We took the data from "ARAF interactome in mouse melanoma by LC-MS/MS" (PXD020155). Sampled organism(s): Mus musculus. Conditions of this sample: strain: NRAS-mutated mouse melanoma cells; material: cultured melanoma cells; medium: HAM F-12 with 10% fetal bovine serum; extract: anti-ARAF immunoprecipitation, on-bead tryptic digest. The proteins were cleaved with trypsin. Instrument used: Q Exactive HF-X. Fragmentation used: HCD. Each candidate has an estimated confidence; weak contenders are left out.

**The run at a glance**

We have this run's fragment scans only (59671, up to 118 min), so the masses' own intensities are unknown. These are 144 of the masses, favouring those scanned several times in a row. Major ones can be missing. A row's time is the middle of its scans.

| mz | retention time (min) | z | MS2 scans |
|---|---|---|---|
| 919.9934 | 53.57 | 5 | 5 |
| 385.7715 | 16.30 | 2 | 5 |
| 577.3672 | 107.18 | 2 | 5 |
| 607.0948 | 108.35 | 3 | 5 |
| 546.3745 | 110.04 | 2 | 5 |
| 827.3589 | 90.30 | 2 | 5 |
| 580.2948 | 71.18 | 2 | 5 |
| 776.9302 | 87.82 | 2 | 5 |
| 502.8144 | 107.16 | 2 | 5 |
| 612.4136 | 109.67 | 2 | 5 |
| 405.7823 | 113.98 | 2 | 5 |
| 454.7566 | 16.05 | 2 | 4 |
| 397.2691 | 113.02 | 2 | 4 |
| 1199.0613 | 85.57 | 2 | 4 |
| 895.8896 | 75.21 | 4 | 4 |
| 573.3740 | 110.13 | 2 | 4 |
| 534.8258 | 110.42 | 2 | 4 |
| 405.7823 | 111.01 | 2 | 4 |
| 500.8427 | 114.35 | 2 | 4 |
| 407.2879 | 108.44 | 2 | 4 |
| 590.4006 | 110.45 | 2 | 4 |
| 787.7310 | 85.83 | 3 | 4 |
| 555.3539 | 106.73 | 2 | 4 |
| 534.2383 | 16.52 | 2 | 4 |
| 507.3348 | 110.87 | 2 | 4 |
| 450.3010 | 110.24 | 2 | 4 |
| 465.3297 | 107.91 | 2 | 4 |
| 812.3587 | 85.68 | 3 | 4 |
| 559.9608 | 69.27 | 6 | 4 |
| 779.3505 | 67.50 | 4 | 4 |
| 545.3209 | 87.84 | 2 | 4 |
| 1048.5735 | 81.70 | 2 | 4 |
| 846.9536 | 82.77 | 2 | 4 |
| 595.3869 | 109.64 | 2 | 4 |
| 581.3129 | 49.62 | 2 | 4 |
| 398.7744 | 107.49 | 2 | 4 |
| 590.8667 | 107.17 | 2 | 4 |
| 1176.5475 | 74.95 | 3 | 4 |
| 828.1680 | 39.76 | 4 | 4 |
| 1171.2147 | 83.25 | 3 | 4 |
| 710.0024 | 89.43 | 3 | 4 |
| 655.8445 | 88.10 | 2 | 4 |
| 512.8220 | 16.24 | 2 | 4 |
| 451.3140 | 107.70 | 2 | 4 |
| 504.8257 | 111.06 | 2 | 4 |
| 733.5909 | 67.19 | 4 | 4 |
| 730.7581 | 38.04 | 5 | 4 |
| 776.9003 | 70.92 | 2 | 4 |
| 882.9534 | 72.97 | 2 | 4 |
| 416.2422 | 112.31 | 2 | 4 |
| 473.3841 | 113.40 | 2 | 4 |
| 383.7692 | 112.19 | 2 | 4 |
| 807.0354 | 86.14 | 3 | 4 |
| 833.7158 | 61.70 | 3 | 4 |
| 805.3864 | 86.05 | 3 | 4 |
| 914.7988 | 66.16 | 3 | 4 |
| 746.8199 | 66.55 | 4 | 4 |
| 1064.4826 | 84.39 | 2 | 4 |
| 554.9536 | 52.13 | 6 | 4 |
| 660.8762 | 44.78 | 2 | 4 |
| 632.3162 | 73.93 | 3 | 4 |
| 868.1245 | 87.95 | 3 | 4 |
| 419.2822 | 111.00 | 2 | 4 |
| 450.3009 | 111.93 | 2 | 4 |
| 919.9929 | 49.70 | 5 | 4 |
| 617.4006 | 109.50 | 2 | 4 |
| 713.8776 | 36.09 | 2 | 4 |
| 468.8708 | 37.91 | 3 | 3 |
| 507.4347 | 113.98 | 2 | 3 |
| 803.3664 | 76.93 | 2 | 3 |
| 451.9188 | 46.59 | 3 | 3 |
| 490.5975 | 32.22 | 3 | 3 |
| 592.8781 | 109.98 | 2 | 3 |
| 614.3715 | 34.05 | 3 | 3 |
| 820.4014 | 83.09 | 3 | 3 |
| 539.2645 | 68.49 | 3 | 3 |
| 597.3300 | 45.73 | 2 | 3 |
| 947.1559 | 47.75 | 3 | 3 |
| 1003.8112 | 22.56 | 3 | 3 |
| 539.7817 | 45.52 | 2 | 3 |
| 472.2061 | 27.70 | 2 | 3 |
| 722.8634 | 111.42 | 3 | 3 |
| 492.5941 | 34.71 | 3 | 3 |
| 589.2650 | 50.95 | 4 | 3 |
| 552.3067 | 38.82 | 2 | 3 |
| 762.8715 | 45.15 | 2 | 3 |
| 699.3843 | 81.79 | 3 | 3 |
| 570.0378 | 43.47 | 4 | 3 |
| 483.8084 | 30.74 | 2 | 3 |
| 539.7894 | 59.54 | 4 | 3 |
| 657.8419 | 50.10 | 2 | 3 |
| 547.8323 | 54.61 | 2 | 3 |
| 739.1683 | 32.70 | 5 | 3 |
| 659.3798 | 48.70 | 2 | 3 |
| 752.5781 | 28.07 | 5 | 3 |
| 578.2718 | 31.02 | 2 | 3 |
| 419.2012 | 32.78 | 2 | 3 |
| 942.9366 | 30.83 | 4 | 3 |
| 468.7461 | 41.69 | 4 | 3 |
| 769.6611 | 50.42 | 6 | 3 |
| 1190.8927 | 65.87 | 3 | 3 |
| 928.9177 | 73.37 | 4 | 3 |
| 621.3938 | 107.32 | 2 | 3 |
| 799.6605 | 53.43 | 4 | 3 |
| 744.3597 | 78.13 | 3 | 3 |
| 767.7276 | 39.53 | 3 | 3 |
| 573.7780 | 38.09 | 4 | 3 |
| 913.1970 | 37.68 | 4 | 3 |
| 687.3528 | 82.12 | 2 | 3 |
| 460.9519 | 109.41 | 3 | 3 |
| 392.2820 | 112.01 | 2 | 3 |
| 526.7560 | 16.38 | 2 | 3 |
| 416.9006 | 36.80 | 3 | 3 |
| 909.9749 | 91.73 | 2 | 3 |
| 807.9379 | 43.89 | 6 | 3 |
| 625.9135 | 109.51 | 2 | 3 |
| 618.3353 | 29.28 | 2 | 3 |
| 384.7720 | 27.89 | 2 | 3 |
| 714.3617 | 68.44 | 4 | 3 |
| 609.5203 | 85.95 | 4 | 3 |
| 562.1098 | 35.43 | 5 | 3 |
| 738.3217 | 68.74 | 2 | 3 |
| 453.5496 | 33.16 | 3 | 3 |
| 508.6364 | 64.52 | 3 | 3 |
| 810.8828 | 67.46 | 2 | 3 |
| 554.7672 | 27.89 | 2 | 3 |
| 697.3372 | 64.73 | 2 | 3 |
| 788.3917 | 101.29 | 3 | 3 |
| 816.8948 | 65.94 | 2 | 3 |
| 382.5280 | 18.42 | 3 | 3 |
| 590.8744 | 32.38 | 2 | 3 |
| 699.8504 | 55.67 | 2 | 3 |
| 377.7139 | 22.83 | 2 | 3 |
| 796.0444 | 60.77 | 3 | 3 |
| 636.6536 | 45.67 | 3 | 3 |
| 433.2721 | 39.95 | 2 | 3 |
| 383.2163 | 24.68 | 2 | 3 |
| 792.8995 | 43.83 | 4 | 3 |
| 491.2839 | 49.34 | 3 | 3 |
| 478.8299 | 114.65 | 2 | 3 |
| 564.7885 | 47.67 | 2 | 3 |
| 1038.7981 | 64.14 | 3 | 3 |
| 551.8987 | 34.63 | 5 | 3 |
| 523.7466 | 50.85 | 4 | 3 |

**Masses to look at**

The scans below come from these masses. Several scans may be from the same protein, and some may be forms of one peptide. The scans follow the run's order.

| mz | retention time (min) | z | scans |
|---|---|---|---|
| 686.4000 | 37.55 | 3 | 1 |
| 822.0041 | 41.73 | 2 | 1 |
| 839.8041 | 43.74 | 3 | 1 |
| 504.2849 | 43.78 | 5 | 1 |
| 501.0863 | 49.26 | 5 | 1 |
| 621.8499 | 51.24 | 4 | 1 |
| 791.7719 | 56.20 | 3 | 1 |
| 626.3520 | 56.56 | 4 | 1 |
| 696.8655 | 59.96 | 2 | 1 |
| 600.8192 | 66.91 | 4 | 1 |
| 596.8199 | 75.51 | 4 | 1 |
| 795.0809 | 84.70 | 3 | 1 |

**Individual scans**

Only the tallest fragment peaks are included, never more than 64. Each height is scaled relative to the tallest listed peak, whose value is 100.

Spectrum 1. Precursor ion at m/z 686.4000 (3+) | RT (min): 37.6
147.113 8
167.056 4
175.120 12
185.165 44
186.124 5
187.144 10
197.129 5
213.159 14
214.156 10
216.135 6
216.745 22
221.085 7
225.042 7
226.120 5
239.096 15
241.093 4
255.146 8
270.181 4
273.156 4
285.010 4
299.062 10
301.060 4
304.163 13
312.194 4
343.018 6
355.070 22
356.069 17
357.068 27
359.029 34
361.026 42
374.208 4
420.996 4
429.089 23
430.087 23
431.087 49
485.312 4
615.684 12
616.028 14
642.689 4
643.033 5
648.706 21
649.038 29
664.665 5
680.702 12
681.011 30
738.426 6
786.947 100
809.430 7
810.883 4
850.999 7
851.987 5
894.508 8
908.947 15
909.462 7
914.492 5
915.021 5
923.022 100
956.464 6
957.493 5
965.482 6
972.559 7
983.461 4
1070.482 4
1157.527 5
Likeliest peptide: IVGSKPLYVALAQRKEER
Probability: 90%
Source protein: Polyadenylate-binding protein (Pabpc4, A3KFU5)
Fragment matches: 175.120 is y1, 304.163 is y2, 738.426 is y12(2+), 786.947 is y13(2+), 850.999 is y14(2+), 894.508 is y15(2+), 923.022 is y16(2+), 615.684 is y16(3+), 972.559 is y17(2+), 648.706 is y17(3+), 213.159 is b2, 270.181 is b3, 485.312 is b5, 914.492 is y16-NH3(2+), 185.165 is a2, 255.146 is internal-GSK-H2O, 273.156 is internal-GSK, 374.208 is internal-PLY, 649.038 is y17(3+) 13C

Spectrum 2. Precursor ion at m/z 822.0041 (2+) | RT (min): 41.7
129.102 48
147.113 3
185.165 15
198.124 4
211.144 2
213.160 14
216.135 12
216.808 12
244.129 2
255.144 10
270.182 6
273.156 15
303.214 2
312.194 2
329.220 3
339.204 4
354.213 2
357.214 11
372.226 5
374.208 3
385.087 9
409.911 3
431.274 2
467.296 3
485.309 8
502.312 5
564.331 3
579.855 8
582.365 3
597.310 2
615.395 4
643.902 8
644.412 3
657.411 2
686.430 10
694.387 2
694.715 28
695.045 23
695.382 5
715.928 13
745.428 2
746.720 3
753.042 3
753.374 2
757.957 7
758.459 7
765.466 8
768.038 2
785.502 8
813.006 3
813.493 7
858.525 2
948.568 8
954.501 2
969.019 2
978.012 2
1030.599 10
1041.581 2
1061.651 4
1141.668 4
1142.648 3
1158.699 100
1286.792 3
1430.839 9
Relative to scan 1, the neutral mass is about 414.18 Da lighter. Recurring here: that scan's b2, b3 and b5. Moved by the same mass, divided by the ion's charge: that scan's y13(2+) to 579.855 (y10(2+) here), y14(2+) to 643.902 (y11(2+) here), y16(2+) to 715.928 (y13(2+) here), y17(2+) to 765.466 (y14(2+) here).
Likeliest peptide: IVGSKPLYVALAQRK
Probability: 99%
Source protein: Polyadenylate-binding protein (Pabpc4, A3KFU5)
Fragment matches: 147.113 is y1, 303.214 is y2, 431.274 is y3, 502.312 is y4, 615.395 is y5, 686.430 is y6, 785.502 is y7, 948.568 is y8, 1061.651 is y9, 1158.699 is y10, 579.855 is y10(2+), 1286.792 is y11, 643.902 is y11(2+), 1430.839 is y13, 715.928 is y13(2+), 765.466 is y14(2+), 213.160 is b2, 270.182 is b3, 357.214 is b4, 485.309 is b5, 582.365 is b6, 129.102 is y1-H2O, 1141.668 is y10-NH3, 339.204 is b4-H2O, 467.296 is b5-H2O, 185.165 is a2, 329.220 is a4, 813.006 is p-H2O(2+), 813.493 is p-NH3(2+), 198.124 is internal-SK-H2O, 211.144 is internal-PL, 216.135 is internal-SK, 244.129 is internal-VGS, 255.144 is internal-GSK-H2O, 273.156 is internal-GSK, 372.226 is internal-VGSK, 374.208 is internal-PLY

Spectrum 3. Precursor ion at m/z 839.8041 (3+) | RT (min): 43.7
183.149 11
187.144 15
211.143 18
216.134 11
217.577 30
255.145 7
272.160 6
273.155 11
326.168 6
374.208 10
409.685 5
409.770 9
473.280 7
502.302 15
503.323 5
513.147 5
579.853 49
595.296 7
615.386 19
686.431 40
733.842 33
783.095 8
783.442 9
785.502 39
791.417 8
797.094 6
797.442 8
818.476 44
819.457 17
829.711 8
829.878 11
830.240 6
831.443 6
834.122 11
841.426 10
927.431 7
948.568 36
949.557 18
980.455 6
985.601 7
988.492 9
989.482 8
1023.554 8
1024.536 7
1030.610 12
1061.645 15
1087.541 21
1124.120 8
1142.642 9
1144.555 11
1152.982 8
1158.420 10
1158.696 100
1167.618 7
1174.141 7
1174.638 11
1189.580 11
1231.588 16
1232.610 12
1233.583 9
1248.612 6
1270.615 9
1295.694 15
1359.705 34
Compared with scan 2, the neutral mass is about 874.40 Da heavier. The peaks in common include scan 2's y4, y5, y6, y7, y8, y9, y10 and y10(2+). Moved by the same mass: scan 2's b2 to 1087.541 (b10 here), b4 to 1231.588 (b12 here), b5 to 1359.705 (b13 here).
Likeliest peptide: AVTEM[Oxidation]NGRIVGSKPLYVALAQRK
Probability: 99%
Source protein: Polyadenylate-binding protein (Pabpc4, A3KFU5)
Fragment matches: 502.302 is y4, 615.386 is y5, 686.431 is y6, 785.502 is y7, 948.568 is y8, 1061.645 is y9, 1158.696 is y10, 579.853 is y10(2+), 985.601 is y18(2+), 1174.141 is y21(2+), 272.160 is b3, 988.492 is b9, 1087.541 is b10, 1231.588 is b12, 1359.705 is b13, 1023.554 is b10-CH4SO, 1167.618 is b12-CH4SO, 818.476 is p-CH4SO(3+), 834.122 is p-NH3(3+), 183.149 is internal-PL-CO, 211.143 is internal-PL, 216.134 is internal-SK, 255.145 is internal-GSK-H2O, 273.155 is internal-GSK, 374.208 is internal-PLY, 1174.638 is y21(2+) 13C

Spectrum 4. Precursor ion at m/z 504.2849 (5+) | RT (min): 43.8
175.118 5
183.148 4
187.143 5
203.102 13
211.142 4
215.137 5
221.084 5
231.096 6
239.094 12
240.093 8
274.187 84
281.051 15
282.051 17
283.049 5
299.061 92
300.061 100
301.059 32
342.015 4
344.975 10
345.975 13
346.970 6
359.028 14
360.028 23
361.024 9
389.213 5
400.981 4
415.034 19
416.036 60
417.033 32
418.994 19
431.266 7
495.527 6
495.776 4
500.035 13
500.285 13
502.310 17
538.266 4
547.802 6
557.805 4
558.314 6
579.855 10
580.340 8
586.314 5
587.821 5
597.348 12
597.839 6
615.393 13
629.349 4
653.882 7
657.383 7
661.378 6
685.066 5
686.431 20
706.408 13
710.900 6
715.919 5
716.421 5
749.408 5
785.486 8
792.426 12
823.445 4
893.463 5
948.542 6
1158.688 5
The same neutral mass as scan 3, in a different charge state and at about the same time. Shared peaks include that scan's y4, y5, y6, y7, y10 and y10(2+).
Likeliest peptide: AVTEM[Oxidation]NGRIVGSKPLYVALAQRK
Probability: 90%
Source protein: Polyadenylate-binding protein (Pabpc4, A3KFU5)
Fragment matches: 431.266 is y3, 502.310 is y4, 615.393 is y5, 686.431 is y6, 785.486 is y7, 948.542 is y8, 1158.688 is y10, 579.855 is y10(2+), 715.919 is y13(2+), 657.383 is y18(3+), 706.408 is y19(3+), 749.408 is y20(3+), 716.421 is y13(2+) 13C

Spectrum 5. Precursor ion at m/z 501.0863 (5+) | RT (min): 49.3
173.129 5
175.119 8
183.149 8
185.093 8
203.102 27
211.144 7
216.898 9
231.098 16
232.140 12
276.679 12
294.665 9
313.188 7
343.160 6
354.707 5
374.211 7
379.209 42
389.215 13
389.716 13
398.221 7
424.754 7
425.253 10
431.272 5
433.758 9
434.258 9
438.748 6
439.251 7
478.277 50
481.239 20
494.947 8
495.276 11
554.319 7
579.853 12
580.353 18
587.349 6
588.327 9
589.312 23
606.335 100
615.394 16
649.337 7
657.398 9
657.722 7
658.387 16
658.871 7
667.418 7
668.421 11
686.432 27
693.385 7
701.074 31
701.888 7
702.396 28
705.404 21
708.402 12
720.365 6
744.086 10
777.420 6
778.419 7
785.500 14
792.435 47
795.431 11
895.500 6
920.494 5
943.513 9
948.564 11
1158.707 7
Against scan 4, this peptide measures about 15.99 Da lighter. Recurring here: scan 4's y3, y5, y6, y7, y10, y10(2+) and y18(3+). Shifted by that mass, divided by the ion's charge: scan 4's y19(3+) to 701.074, y20(3+) to 744.086.
Likeliest peptide: AVTEMNGRIVGSKPLYVALAQRK
Probability: 90%
Source protein: Polyadenylate-binding protein (Pabpc4, A3KFU5)
Fragment matches: 431.272 is y3, 615.394 is y5, 686.432 is y6, 785.500 is y7, 948.564 is y8, 1158.707 is y10, 579.853 is y10(2+), 657.398 is y18(3+), 701.074 is y19(3+), 744.086 is y20(3+), 777.420 is b15(2+)
Probable co-eluting peptide: PSKGPLQSVQVFGR/3 at m/z 500.62, with 175.119 is y1, 185.093 is b2, 232.140 is y2, 313.188 is b3, 379.209 is y3, 478.277 is y4, 606.335 is y5, 705.404 is y6, 708.402 is b7, 792.435 is y7, 795.431 is b8, 920.494 is y8

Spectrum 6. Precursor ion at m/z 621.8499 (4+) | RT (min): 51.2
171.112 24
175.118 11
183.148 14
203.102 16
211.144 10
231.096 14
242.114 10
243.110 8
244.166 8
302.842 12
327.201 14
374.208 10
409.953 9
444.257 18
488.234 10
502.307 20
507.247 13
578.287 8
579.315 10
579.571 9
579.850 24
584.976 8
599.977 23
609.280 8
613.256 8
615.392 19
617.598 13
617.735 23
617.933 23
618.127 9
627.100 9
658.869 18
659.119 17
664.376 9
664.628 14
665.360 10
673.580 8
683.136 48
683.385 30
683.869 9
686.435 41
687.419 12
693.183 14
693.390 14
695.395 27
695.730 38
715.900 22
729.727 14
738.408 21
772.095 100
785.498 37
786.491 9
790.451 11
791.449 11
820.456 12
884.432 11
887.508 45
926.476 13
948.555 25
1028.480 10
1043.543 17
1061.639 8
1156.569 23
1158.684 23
Against scan 5, this peptide measures about 17.02 Da lighter. The peaks in common include that scan's y5, y6, y7, y8, y10 and y10(2+). Moved by the same mass, divided by the ion's charge: that scan's y19(3+) to 695.395, y20(3+) to 738.408.
Likeliest peptide: AVTEMN[Ammonia-loss]GRIVGSKPLYVALAQRK
Probability: 65%
Source protein: Polyadenylate-binding protein (Pabpc4, A3KFU5), if the peptide is right
Fragment matches: 502.307 is y4, 615.392 is y5, 686.435 is y6, 785.498 is y7, 948.555 is y8, 1061.639 is y9, 1158.684 is y10, 579.850 is y10(2+), 687.419 is y12(2+), 695.395 is y19(3+), 738.408 is y20(3+), 772.095 is y21(3+), 171.112 is b2, 926.476 is b18-H2O(2+), 244.166 is a3, 617.598 is p-NH3(4+), 374.208 is internal-PLY, 695.730 is y19(3+) 13C

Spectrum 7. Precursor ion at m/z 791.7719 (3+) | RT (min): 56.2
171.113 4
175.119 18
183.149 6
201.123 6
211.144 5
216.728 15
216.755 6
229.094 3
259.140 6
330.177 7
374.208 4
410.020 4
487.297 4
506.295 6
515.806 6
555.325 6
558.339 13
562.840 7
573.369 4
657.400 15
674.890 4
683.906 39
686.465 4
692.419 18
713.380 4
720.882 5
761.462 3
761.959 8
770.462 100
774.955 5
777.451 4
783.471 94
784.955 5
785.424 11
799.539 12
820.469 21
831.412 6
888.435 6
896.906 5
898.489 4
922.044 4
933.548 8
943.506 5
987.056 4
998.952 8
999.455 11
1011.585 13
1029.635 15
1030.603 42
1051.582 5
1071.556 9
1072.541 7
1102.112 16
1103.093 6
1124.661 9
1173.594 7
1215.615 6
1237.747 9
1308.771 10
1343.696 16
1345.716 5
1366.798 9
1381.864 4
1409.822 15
Against scan 5, the neutral mass is about 128.10 Da lighter. Moved by the same mass: that scan's y5 to 487.297 (y4 here), y6 to 558.339 (y5 here), y7 to 657.400 (y6 here), y8 to 820.469 (y7 here), y10 to 1030.603 (y9 here).
Likeliest peptide: AVTEMNGRIVGSKPLYVALAQR
Probability: 99%
Source protein: Polyadenylate-binding protein (Pabpc4, A3KFU5)
Fragment matches: 175.119 is y1, 374.208 is y3, 487.297 is y4, 558.339 is y5, 657.400 is y6, 820.469 is y7, 933.548 is y8, 1030.603 is y9, 515.806 is y9(2+), 987.056 is y18(2+), 1051.582 is y19(2+), 1102.112 is y20(2+), 171.113 is b2, 1071.556 is b10, 1215.615 is b12, 1343.696 is b13, 720.882 is b14(2+), 692.419 is y13-H2O(2+)
Probable co-eluting peptide: VTPTRTEIIILATR/2 at m/z 792.48, with 201.123 is b2, 555.325 is b5, 573.369 is y5, 799.539 is y7, 1011.585 is b9, 1029.635 is y9, 1124.661 is b10, 1237.747 is b11

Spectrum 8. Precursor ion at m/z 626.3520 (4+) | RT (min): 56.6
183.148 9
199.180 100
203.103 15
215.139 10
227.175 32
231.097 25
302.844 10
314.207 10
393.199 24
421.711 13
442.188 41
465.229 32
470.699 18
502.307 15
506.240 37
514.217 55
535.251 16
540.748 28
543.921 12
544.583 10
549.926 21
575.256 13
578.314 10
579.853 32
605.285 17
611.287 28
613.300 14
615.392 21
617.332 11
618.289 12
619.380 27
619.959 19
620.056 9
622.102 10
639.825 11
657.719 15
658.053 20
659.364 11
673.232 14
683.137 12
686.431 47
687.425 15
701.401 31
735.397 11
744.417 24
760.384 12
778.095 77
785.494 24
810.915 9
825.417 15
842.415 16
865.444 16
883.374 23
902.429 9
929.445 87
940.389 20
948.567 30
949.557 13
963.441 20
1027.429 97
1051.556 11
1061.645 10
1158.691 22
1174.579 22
Relative to scan 5, the neutral mass is about 0.98 Da heavier. The peaks in common include that scan's y5, y6, y7, y8, y10 and y10(2+). Moved by the same mass, divided by the ion's charge: scan 5's y18(3+) to 657.719, y19(3+) to 701.401, y20(3+) to 744.417.
Likeliest peptide: AVTEMN[Deamidated]GRIVGSKPLYVALAQRK
Probability: 80%
Source protein: Polyadenylate-binding protein (Pabpc4, A3KFU5), if the peptide is right
Fragment matches: 502.307 is y4, 615.392 is y5, 686.431 is y6, 785.494 is y7, 948.567 is y8, 1061.645 is y9, 1158.691 is y10, 579.853 is y10(2+), 687.425 is y12(2+), 619.380 is y17(3+), 657.719 is y18(3+), 701.401 is y19(3+), 744.417 is y20(3+), 778.095 is y21(3+), 622.102 is p-NH3(4+), 658.053 is y18(3+) 13C

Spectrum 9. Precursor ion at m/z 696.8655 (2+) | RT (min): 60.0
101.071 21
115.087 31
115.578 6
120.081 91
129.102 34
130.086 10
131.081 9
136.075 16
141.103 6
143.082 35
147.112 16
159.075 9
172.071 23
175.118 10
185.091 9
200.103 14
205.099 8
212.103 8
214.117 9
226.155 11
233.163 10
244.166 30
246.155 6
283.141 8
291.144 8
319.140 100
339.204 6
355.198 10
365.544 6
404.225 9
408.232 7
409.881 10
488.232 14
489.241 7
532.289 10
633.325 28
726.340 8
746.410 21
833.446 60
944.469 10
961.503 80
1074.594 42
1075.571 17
Likeliest peptide: no confident match

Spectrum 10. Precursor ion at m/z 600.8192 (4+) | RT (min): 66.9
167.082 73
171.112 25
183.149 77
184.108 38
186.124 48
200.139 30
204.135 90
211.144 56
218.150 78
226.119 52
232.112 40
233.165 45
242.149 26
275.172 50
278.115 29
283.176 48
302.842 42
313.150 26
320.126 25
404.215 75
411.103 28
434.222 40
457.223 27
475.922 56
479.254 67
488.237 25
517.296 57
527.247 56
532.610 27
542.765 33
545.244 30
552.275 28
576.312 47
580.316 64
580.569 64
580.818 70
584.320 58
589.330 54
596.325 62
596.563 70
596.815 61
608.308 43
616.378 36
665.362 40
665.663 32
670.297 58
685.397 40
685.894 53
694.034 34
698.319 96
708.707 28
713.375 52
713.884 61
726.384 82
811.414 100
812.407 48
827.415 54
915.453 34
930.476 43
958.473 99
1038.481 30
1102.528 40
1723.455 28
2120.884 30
Likeliest peptide: QMLGERLFPLIQTM[Oxidation]HSNLAGK
Probability: 90%
Source protein: Polyadenylate-binding protein (Pabpc4, A3KFU5)
Fragment matches: 204.135 is y2, 275.172 is y3, 589.330 is y6, 726.384 is y7, 1102.528 is y10, 608.308 is y11(2+), 713.375 is y13(2+), 475.922 is y13(3+), 713.884 is b12(2+), 186.124 is y2-H2O, 542.765 is y10-H2O(2+), 576.312 is y11-CH4SO(2+), 698.319 is b6-NH3, 811.414 is b7-NH3, 958.473 is b8-NH3, 479.254 is b8-H2O(2+), 584.320 is b10-H2O(2+), 232.112 is a2, 596.325 is p-H2O(4+), 596.563 is p-NH3(4+), 242.149 is internal-LAG, 596.815 is p-NH3(4+) 13C

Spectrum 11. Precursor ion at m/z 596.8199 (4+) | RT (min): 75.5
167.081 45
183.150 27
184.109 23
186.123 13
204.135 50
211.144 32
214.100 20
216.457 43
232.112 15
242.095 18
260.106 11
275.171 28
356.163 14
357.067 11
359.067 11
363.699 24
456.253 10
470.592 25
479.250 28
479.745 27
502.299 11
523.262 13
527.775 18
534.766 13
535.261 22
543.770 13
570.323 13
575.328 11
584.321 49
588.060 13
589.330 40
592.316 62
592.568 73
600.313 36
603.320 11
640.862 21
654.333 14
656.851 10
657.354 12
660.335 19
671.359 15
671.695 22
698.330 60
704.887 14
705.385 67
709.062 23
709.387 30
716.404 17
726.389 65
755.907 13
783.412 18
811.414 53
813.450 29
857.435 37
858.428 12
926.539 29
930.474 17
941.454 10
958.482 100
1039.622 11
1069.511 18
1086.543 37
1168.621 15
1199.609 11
Against scan 10, this peptide measures about 16.00 Da lighter. Shared peaks include that scan's y2, y3, y6 and y7. Moved by the same mass, divided by the ion's charge: that scan's y10 to 1086.543, y11(2+) to 600.313, y13(2+) to 705.385, y13(3+) to 470.592.
Likeliest peptide: QMLGERLFPLIQTMHSNLAGK
Probability: 99%
Source protein: Polyadenylate-binding protein (Pabpc4, A3KFU5)
Fragment matches: 204.135 is y2, 275.171 is y3, 502.299 is y5, 589.330 is y6, 726.389 is y7, 363.699 is y7(2+), 857.435 is y8, 958.482 is y9, 479.745 is y9(2+), 1086.543 is y10, 543.770 is y10(2+), 1199.609 is y11, 600.313 is y11(2+), 656.851 is y12(2+), 705.385 is y13(2+), 470.592 is y13(3+), 671.359 is y18(3+), 709.062 is y19(3+), 260.106 is b2, 186.123 is y2-H2O, 941.454 is y9-NH3, 1069.511 is y10-NH3, 534.766 is y10-H2O(2+), 535.261 is y10-NH3(2+), 242.095 is b2-H2O, 356.163 is b3-NH3, 698.330 is b6-NH3, 811.414 is b7-NH3, 479.250 is b8-H2O(2+), 527.775 is b9-H2O(2+), 1168.621 is b10-NH3, 584.321 is b10-H2O(2+), 640.862 is b11-H2O(2+), 704.887 is b12-H2O(2+), 755.907 is b13-NH3(2+), 232.112 is a2, 592.316 is p-H2O(4+), 592.568 is p-NH3(4+), 183.150 is internal-PL-CO, 211.144 is internal-PL, 657.354 is y12(2+) 13C, 671.695 is y18(3+) 13C

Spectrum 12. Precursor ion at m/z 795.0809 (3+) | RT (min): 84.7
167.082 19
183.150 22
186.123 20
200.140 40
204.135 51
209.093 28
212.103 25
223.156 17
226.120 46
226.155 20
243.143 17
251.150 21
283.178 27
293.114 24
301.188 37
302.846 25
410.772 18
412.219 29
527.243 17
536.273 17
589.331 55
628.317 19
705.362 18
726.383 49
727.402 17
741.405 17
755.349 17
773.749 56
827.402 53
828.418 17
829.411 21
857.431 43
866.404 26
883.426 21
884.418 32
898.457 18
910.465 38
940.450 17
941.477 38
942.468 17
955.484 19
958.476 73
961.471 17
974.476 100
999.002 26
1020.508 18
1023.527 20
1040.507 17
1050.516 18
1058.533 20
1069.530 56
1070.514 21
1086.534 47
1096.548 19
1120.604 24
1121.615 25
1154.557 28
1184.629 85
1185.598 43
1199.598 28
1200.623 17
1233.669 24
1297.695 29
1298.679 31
Against scan 10, the neutral mass is about 17.03 Da lighter. The peaks in common include scan 10's y2, y6 and y7.
Likeliest peptide: [Gln->pyro-Glu]-QM[Oxidation]LGERLFPLIQTMHSNLAGK
Probability: 99%
Source protein: Polyadenylate-binding protein (Pabpc4, A3KFU5)
Fragment matches: 204.135 is y2, 589.331 is y6, 726.383 is y7, 857.431 is y8, 958.476 is y9, 1086.534 is y10, 1199.598 is y11, 827.402 is b7, 974.476 is b8, 536.273 is b9(2+), 1184.629 is b10, 1297.695 is b11, 829.411 is b14(2+), 941.477 is b16(2+), 186.123 is y2-H2O, 243.143 is y5-NH3(2+), 940.450 is y9-H2O, 1069.530 is y10-NH3, 773.749 is p-CH4SO(3+)

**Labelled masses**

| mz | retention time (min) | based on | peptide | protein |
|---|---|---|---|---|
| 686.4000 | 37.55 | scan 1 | IVGSKPLYVALAQRKEER | Pabpc4 |
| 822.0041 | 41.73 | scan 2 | IVGSKPLYVALAQRK | Pabpc4 |
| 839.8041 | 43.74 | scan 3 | AVTEM[Oxidation]NGRIVGSKPLYVALAQRK | Pabpc4 |
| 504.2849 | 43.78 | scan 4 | AVTEM[Oxidation]NGRIVGSKPLYVALAQRK | Pabpc4 |
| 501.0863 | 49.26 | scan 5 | AVTEMNGRIVGSKPLYVALAQRK | Pabpc4 |
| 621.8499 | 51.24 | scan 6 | AVTEMN[Ammonia-loss]GRIVGSKPLYVALAQRK (uncertain) | Pabpc4, if the peptide is right |
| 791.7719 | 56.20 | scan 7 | AVTEMNGRIVGSKPLYVALAQR | Pabpc4 |
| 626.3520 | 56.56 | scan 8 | AVTEMN[Deamidated]GRIVGSKPLYVALAQRK (uncertain) | Pabpc4, if the peptide is right |
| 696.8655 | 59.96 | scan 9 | unknown | - |
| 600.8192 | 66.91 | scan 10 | QMLGERLFPLIQTM[Oxidation]HSNLAGK | Pabpc4 |
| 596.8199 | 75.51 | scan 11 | QMLGERLFPLIQTMHSNLAGK | Pabpc4 |
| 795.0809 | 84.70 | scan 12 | [Gln->pyro-Glu]-QM[Oxidation]LGERLFPLIQTMHSNLAGK | Pabpc4 |

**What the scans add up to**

- Scans 1, 2, 3, 4, 5, 7, 10, 11 and 12: 5 peptides of Polyadenylate-binding protein (Pabpc4, A3KFU5). These scans cover residues 349-374 and 556-576 of its 631 residues. Scans 6 and 8 may belong here too.